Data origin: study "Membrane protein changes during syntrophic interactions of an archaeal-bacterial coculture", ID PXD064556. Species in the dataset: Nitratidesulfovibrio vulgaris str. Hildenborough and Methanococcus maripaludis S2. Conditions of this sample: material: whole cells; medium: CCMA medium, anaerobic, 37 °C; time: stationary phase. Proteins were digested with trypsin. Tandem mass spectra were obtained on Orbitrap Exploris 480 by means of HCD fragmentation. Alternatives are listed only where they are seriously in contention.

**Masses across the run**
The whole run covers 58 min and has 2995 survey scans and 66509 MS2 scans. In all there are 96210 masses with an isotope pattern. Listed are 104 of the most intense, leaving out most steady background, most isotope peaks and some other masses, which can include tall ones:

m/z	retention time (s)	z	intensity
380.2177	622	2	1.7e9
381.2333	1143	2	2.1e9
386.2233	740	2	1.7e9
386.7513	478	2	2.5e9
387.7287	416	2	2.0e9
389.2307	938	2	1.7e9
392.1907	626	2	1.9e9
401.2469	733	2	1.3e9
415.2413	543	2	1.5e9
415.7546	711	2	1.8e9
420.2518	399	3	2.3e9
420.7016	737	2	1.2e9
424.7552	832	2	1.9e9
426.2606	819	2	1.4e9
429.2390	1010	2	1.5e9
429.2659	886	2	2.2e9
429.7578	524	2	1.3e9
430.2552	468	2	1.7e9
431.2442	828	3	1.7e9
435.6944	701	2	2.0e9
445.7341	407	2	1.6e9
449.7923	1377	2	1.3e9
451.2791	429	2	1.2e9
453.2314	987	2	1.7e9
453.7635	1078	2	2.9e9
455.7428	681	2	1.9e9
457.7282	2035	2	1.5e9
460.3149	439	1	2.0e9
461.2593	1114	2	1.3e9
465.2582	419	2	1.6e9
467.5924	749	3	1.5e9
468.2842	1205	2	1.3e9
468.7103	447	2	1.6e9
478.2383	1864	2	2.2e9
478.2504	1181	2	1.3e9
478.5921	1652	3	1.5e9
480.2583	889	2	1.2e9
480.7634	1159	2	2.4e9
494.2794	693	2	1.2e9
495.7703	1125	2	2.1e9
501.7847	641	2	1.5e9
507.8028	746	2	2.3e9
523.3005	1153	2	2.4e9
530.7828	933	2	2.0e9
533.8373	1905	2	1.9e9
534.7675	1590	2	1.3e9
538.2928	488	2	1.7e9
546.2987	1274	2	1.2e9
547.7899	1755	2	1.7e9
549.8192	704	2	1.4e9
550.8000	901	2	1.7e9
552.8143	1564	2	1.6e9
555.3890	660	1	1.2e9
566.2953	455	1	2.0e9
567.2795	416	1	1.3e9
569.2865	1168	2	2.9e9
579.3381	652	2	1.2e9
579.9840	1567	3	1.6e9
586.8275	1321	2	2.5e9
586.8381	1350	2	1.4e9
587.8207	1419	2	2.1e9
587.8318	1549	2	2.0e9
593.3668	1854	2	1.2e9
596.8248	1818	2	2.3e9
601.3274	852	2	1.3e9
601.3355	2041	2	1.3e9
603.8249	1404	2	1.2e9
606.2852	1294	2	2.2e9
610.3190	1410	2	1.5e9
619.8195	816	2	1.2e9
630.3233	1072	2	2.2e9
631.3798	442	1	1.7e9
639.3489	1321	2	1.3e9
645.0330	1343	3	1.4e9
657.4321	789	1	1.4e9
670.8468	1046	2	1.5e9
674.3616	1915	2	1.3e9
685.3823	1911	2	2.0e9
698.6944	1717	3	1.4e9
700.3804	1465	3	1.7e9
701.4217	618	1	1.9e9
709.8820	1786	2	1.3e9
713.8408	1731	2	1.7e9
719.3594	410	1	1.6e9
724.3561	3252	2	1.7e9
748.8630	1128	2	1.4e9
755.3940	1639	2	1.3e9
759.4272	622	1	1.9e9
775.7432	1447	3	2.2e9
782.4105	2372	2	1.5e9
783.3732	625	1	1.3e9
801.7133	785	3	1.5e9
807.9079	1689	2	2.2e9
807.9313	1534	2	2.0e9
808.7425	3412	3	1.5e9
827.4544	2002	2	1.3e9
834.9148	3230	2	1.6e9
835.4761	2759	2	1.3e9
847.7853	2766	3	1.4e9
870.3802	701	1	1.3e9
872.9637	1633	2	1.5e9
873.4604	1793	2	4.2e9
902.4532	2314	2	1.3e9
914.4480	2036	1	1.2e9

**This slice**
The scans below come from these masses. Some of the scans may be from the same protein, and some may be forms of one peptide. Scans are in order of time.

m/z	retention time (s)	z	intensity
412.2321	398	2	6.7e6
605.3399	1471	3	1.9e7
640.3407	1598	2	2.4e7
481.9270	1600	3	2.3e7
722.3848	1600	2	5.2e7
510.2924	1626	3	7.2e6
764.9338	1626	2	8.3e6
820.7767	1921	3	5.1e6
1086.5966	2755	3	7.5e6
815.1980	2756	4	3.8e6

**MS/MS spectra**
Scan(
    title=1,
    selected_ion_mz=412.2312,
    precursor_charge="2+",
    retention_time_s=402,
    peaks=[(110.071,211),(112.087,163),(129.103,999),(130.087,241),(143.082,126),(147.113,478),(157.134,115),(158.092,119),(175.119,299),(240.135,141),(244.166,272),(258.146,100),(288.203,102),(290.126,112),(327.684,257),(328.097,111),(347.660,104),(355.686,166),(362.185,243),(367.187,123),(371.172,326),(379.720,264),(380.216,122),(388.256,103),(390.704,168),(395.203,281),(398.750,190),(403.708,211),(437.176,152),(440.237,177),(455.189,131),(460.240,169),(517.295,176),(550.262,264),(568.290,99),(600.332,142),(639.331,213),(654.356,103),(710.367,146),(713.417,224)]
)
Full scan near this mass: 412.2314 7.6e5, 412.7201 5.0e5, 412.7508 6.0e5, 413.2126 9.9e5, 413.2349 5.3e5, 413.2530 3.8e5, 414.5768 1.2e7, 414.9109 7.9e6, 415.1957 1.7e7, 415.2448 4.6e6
Top hit: LAAQHAGR (confidence 99%)
Source protein: quinolinate synthase (nadA, Q72B30, Nitratidesulfovibrio vulgaris)
Fragment ions:
  110.071 H immonium
  112.087 R-NH3 immonium
  157.134 a2
  158.092 y1-NH3
  175.119 y1
  355.686 y7^2
  440.237 y4
  568.290 y5
  639.331 y6
  710.367 y7

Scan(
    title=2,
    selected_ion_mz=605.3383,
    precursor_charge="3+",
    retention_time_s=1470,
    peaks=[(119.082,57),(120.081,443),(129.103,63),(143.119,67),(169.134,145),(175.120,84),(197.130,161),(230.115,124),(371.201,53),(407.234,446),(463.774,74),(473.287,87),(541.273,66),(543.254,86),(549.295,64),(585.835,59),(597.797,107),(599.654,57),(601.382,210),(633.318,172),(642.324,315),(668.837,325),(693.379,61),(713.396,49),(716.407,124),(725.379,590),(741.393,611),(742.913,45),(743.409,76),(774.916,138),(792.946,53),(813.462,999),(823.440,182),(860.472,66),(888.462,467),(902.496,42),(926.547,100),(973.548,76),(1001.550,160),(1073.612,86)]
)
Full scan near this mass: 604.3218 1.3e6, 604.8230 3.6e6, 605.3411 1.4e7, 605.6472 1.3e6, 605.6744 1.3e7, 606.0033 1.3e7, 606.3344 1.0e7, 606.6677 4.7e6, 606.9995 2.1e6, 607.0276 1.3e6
Top hit: ERADAVVFLPDKNLAR (confidence 99%)
Source protein: quinolinate synthase (nadA, Q72B30, Nitratidesulfovibrio vulgaris)
Fragment ions:
  120.081 F immonium
  175.120 y1
  371.201 b7^2
  407.234 y7^2
  463.774 y8^2
  473.287 y4
  543.254 b5
  601.382 y5
  642.324 b6
  713.396 a7
  716.407 y6
  741.393 b7
  813.462 y7
  860.472 a8
  888.462 b8
  926.547 y8
  973.548 a9
  1001.550 b9
  1073.612 y9

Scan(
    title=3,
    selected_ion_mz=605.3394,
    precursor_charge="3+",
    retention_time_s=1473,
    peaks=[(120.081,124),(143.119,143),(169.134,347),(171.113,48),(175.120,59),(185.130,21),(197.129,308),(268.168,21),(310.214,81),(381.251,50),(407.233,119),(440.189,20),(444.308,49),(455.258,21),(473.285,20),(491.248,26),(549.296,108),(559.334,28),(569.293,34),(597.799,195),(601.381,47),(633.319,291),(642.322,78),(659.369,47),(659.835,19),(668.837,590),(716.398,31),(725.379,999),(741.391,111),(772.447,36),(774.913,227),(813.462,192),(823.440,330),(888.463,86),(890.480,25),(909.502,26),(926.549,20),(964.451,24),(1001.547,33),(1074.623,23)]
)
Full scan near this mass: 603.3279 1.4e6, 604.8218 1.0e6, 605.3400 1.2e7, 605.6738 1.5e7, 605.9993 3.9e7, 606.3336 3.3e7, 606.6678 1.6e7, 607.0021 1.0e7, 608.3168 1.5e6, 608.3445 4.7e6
The same precursor as scan 2 and at about the same time. The peaks in common include that scan's b8, b9, y1, y4, y5, y7, y7^2 and y8.
Top hit: ERADAVVFLPDKNLAR (confidence 99%)
Source protein: quinolinate synthase (nadA, Q72B30, Nitratidesulfovibrio vulgaris)
Fragment ions:
  120.081 F immonium
  175.120 y1
  407.233 y7^2
  473.285 y4
  601.381 y5
  642.322 b6
  741.391 b7
  813.462 y7
  888.463 b8
  926.549 y8
  1001.547 b9

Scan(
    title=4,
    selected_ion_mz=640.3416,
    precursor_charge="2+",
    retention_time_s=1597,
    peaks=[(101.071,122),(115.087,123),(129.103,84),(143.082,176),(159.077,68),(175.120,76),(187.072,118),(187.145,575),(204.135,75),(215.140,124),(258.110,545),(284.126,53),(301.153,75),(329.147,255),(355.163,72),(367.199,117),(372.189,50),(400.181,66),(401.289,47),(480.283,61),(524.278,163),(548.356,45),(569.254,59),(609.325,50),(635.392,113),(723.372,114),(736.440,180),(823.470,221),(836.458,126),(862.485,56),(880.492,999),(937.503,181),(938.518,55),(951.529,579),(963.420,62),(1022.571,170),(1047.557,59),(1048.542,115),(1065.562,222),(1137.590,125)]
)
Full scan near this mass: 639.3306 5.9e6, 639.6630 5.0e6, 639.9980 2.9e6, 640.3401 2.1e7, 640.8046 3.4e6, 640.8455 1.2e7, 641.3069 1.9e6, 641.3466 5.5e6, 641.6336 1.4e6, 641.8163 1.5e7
Top hit: AADAAGSTSFLIR (confidence 99%)
Source protein: quinolinate synthase (nadA, Q72B30, Nitratidesulfovibrio vulgaris)
Fragment ions:
  115.087 a2
  143.082 b2
  159.077 int(AD-CO)
  175.120 y1
  187.072 int(AD)
  258.110 b3
  301.153 a4
  329.147 b4
  372.189 a5
  400.181 b5
  401.289 y3
  548.356 y4
  635.392 y5
  736.440 y6
  823.470 y7
  862.485 y8-H2O
  880.492 y8
  951.529 y9
  1022.571 y10
  1137.590 y11

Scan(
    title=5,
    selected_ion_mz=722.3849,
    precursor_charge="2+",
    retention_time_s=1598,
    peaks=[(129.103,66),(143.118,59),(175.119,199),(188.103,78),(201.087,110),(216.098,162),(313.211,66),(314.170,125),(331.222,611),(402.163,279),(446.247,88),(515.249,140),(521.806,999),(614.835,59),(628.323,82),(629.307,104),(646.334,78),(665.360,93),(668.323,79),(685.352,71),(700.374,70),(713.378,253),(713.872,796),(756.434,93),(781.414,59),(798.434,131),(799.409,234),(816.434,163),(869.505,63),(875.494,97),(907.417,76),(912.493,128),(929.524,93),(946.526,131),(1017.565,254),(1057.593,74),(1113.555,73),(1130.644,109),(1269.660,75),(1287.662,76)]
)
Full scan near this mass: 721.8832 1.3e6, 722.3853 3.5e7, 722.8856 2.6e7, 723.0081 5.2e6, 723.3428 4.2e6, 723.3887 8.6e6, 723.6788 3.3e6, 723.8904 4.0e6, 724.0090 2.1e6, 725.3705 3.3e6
Top hit: NTADLLGIAEDRR (confidence 99%)
Source protein: quinolinate synthase (nadA, Q72B30, Nitratidesulfovibrio vulgaris)
Fragment ions:
  175.119 y1
  188.103 a2
  216.098 b2
  313.211 y2-H2O
  331.222 y2
  402.163 b4
  446.247 y3
  515.249 b5
  521.806 y9^2
  614.835 y11^2
  628.323 b6
  629.307 y5-NH3
  646.334 y5
  665.360 y12^2
  668.323 b7-NH3
  685.352 b7
  713.378 precursor-H2O^2
  713.872 precursor-NH3^2
  781.414 b8-NH3
  798.434 b8
  799.409 y7-NH3
  816.434 y7
  912.493 y8-NH3
  929.524 y8
  1113.555 b11
  1269.660 b12
Likely interfering peptide: EAIIAATDTAGIVAK (2+, m/z 722.41): b2 201.087, b3 314.170, y10 946.526, y11 1017.565, y12 1130.644

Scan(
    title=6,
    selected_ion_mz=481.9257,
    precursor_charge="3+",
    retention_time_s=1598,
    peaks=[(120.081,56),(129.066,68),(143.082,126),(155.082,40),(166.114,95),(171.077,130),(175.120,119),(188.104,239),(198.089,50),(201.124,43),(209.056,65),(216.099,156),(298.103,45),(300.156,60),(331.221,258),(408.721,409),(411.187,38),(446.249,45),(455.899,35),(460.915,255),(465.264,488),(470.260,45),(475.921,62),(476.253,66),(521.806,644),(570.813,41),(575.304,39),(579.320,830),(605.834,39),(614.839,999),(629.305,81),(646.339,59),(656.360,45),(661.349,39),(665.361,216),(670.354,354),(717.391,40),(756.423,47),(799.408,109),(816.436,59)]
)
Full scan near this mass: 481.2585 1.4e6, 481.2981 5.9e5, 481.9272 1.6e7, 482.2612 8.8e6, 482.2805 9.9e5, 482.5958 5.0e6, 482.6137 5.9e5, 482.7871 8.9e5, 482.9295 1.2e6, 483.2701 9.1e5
The same neutral mass as scan 5, in a different charge state and at about the same time. Shared peaks include scan 5's b2, y1, y2, y3, y7, y9^2, y11^2 and y12^2.
Top hit: NTADLLGIAEDRR (confidence 99%)
Source protein: quinolinate synthase (nadA, Q72B30, Nitratidesulfovibrio vulgaris)
Fragment ions:
  166.114 y2^2
  175.120 y1
  188.104 a2
  198.089 b2-H2O
  216.099 b2
  300.156 int(ADL)
  331.221 y2
  408.721 y7^2
  446.249 y3
  465.264 y8^2
  475.921 precursor-H2O^3
  476.253 precursor-NH3^3
  521.806 y9^2
  579.320 y10^2
  605.834 y11-H2O^2
  614.839 y11^2
  629.305 y5-NH3
  656.360 y12-H2O^2
  665.361 y12^2
  799.408 y7-NH3
  816.436 y7

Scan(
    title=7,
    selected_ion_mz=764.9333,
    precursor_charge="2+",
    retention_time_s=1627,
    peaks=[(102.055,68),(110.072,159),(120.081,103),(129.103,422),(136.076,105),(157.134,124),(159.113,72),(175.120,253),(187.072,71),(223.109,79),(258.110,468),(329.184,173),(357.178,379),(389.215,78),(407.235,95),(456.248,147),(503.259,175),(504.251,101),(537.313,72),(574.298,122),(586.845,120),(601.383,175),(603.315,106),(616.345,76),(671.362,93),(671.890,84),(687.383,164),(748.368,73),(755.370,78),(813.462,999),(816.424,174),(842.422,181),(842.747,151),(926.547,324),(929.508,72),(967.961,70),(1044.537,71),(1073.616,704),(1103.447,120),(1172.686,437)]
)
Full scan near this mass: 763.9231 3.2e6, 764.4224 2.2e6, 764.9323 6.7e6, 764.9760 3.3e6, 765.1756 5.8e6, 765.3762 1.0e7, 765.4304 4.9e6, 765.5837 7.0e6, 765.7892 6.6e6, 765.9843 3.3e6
Compared with scan 2, the neutral mass is about 285.14 Da lighter. Recurring here: scan 2's y1, y5, y7^2, y8 and y9. Shifted by that mass: scan 2's b5 to 258.110 (b3 here), b6 to 357.178 (b4 here), b7 to 456.248 (b5 here), b8 to 603.315 (b6 here).
Top hit: ADAVVFLPDKNLAR (confidence 99%)
Source protein: quinolinate synthase (nadA, Q72B30, Nitratidesulfovibrio vulgaris)
Fragment ions:
  120.081 F immonium
  175.120 y1
  187.072 b2
  258.110 b3
  329.184 a4
  357.178 b4
  407.235 y7^2
  456.248 b5
  537.313 y9^2
  586.845 y10^2
  601.383 y5
  603.315 b6
  813.462 b8
  926.547 y8
  1073.616 y9
  1172.686 y10

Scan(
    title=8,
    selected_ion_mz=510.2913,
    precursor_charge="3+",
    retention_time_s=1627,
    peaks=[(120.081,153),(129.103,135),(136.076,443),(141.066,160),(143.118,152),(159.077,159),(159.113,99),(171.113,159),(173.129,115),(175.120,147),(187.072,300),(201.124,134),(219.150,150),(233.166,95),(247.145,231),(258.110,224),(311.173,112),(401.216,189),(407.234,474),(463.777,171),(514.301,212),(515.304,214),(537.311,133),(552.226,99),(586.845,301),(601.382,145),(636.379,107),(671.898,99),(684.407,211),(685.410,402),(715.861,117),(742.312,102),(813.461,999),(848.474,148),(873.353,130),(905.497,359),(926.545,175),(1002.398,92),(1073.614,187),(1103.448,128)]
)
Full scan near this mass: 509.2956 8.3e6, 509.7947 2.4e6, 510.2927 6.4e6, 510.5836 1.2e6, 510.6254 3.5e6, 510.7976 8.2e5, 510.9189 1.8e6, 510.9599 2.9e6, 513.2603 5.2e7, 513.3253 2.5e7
Same neutral mass as scan 7, in a different charge state and at about the same time. Recurring here: scan 7's b8, y1, y5, y7^2, y8, y9, y9^2 and y10^2.
Top hit: ADAVVFLPDKNLAR (confidence 99%)
Source protein: quinolinate synthase (nadA, Q72B30, Nitratidesulfovibrio vulgaris)
Fragment ions:
  120.081 F immonium
  143.118 int(AV-CO)
  159.077 a2
  171.113 int(AV)
  175.120 y1
  187.072 b2
  219.150 int(VF-CO)
  247.145 int(VF)
  258.110 b3
  407.234 y7^2
  463.777 y8^2
  537.311 y9^2
  586.845 y10^2
  601.382 y5
  636.379 y11^2
  671.898 y12^2
  813.461 b8
  926.545 y8
  1073.614 y9

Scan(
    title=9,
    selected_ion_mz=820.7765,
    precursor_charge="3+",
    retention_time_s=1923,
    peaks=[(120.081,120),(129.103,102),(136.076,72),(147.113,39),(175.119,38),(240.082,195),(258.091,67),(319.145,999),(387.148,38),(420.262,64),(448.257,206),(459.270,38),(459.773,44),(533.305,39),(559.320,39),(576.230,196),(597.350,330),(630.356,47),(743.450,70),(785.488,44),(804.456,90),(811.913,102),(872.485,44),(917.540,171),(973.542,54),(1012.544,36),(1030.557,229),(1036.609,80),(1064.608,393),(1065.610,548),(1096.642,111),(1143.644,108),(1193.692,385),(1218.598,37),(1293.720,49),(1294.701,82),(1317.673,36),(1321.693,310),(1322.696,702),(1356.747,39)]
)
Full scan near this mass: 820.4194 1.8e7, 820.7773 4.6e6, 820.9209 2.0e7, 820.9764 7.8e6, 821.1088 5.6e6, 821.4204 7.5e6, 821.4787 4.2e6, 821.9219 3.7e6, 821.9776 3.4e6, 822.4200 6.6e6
Top hit: YAEEQKPGTTLVIGTEINLVER (confidence 90%)
Source protein: quinolinate synthase (nadA, Q72B30, Nitratidesulfovibrio vulgaris)
Fragment ions:
  136.076 Y immonium
  175.119 y1
  630.356 y5
  743.450 y6
  872.485 y7
  973.542 y8
  1012.544 y9-H2O
  1030.557 y9
  1143.644 y10
  1218.598 b11
  1317.673 b12
Likely interfering peptide: KGVYPPVDILPSLSR (2+, m/z 820.97): b4 448.257, y5 559.320, y7 785.488, y10 1096.642, y11 1193.692

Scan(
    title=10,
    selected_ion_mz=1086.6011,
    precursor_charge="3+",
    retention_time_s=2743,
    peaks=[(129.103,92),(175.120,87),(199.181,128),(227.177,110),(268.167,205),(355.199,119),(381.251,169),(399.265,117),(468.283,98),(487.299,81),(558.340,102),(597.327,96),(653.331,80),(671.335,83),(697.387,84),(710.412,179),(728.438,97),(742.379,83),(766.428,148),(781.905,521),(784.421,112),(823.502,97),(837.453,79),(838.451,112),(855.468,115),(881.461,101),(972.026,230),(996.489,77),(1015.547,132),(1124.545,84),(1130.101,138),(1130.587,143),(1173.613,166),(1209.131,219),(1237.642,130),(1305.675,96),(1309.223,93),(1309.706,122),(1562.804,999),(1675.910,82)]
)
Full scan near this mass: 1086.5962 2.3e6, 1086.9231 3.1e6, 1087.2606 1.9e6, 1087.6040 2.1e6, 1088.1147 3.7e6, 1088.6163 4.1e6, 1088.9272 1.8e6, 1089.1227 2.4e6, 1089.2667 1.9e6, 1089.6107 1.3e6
Top hit: LLATLESIASGTASPVAIPLDLQDDAHAALQR (confidence 90%)
Source protein: quinolinate synthase (nadA, Q72B30, Nitratidesulfovibrio vulgaris)
Fragment ions:
  175.120 y1
  199.181 a2
  227.177 b2
  268.167 int(PVA)
  355.199 int(ASPV)
  381.251 b4-H2O
  399.265 b4
  487.299 y4
  558.340 y5
  710.412 b7-H2O
  766.428 y7
  781.905 y14^2
  823.502 b8-H2O
  838.451 y15^2
  881.461 y8
  972.026 y18^2
  996.489 y9
  1015.547 y19^2
  1124.545 y10
  1130.101 y22^2
  1173.613 y23^2
  1209.131 y24^2
  1237.642 y11
  1562.804 y14
  1675.910 y15

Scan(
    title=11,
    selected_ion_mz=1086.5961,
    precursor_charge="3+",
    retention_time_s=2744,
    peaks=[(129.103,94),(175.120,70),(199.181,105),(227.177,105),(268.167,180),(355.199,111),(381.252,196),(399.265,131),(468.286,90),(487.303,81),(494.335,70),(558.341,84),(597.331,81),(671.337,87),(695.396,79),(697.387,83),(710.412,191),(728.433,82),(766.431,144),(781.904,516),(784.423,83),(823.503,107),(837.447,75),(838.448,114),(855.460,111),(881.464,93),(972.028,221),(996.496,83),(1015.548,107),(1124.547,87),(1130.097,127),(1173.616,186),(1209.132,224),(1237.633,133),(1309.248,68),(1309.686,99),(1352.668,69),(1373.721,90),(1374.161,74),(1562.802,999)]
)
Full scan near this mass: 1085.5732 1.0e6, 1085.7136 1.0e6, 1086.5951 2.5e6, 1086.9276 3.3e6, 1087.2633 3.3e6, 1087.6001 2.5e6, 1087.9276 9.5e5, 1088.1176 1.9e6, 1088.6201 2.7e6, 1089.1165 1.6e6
Same precursor as scan 10 and at about the same time. The peaks in common include scan 10's y14, y14^2, y15^2, y18^2, y19^2, y22^2, y23^2 and y24^2.
Top hit: LLATLESIASGTASPVAIPLDLQDDAHAALQR (confidence 99%)
Source protein: quinolinate synthase (nadA, Q72B30, Nitratidesulfovibrio vulgaris)
Fragment ions:
  175.120 y1
  199.181 a2
  227.177 b2
  268.167 int(PVA)
  355.199 int(ASPV)
  381.252 b4-H2O
  399.265 b4
  487.303 y4
  494.335 b5-H2O
  558.341 y5
  695.396 y6
  710.412 b7-H2O
  728.433 b7
  766.431 y7
  781.904 y14^2
  823.503 b8-H2O
  838.448 y15^2
  881.464 y8
  972.028 y18^2
  996.496 y9
  1015.548 y19^2
  1124.547 y10
  1130.097 y22^2
  1173.616 y23^2
  1209.132 y24^2
  1237.633 y11
  1352.668 y12
  1373.721 y27^2
  1562.802 y14

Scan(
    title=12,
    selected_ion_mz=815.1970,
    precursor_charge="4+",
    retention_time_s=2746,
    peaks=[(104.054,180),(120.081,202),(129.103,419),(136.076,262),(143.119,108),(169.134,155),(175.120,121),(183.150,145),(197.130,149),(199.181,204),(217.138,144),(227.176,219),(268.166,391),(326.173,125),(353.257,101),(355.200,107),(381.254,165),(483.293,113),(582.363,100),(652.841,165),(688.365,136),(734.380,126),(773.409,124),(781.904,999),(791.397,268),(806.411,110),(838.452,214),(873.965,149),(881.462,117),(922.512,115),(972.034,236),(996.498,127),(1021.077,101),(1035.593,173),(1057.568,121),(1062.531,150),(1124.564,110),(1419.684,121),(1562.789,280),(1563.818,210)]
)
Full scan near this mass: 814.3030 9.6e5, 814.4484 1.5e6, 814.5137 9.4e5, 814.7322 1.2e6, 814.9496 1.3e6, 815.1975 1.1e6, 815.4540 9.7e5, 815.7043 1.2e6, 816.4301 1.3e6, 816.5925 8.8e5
The same neutral mass as scan 11, in a different charge state and at about the same time. The peaks in common include scan 11's y1, y8, y9, y10, y14, y14^2, y15^2 and y18^2.
Top hit: LLATLESIASGTASPVAIPLDLQDDAHAALQR (confidence 90%)
Source protein: quinolinate synthase (nadA, Q72B30, Nitratidesulfovibrio vulgaris)
Fragment ions:
  169.134 int(PV-CO)
  175.120 y1
  197.130 int(PV)
  199.181 a2
  227.176 b2
  268.166 int(PVA)
  326.173 int(PLD)
  355.200 int(ASPV)
  381.254 b4-H2O
  781.904 y14^2
  806.411 y24^3
  838.452 y15^2
  873.965 y16^2
  881.462 y8
  972.034 y18^2
  996.498 y9
  1124.564 y10
  1562.789 y14
  1563.818 y31-H2O^2

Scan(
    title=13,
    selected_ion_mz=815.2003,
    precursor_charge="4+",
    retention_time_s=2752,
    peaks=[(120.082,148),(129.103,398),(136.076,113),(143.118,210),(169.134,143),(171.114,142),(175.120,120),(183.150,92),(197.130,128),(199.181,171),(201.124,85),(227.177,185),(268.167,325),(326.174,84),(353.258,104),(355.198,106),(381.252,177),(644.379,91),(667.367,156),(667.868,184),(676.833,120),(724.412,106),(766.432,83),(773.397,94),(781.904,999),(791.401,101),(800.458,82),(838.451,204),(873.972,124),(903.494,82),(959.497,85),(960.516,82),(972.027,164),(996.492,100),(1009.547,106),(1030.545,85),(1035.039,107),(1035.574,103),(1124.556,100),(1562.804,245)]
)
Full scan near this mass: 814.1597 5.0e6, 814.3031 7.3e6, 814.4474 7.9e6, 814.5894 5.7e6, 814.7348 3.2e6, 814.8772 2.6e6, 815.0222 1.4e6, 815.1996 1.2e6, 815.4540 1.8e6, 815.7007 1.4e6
The same neutral mass as scan 11, in a different charge state and at about the same time. The peaks in common include scan 11's y1, y7, y9, y10, y14, y14^2, y15^2 and y18^2.
Top hit: LLATLESIASGTASPVAIPLDLQDDAHAALQR (confidence 90%)
Source protein: quinolinate synthase (nadA, Q72B30, Nitratidesulfovibrio vulgaris)
Fragment ions:
  143.118 int(VA-CO)
  169.134 int(PV-CO)
  171.114 int(VA)
  175.120 y1
  197.130 int(PV)
  199.181 a2
  201.124 int(SI)
  227.177 b2
  268.167 int(PVA)
  326.174 int(PLD)
  355.198 int(ASPV)
  381.252 b4-H2O
  676.833 y12^2
  766.432 y7
  773.397 y14-NH3^2
  781.904 y14^2
  838.451 y15^2
  873.972 y16^2
  972.027 y18^2
  996.492 y9
  1124.556 y10
  1562.804 y14

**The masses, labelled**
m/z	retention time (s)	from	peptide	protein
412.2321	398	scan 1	LAAQHAGR	nadA
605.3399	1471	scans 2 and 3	ERADAVVFLPDKNLAR	nadA
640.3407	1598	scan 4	AADAAGSTSFLIR	nadA
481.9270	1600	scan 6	NTADLLGIAEDRR	nadA
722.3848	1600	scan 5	NTADLLGIAEDRR	nadA
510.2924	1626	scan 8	ADAVVFLPDKNLAR	nadA
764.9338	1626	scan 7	ADAVVFLPDKNLAR	nadA
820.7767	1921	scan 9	YAEEQKPGTTLVIGTEINLVER	nadA
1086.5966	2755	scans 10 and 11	LLATLESIASGTASPVAIPLDLQDDAHAALQR	nadA
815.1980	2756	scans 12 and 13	LLATLESIASGTASPVAIPLDLQDDAHAALQR	nadA

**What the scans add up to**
- Scans 1, 2, 3, 4, 5, 6, 7, 8, 9, 10, 11, 12 and 13: 7 peptides of quinolinate synthase (nadA, Q72B30, Nitratidesulfovibrio vulgaris). These scans cover residues 164-192, 257-299 and 321-352 of its 358 residues.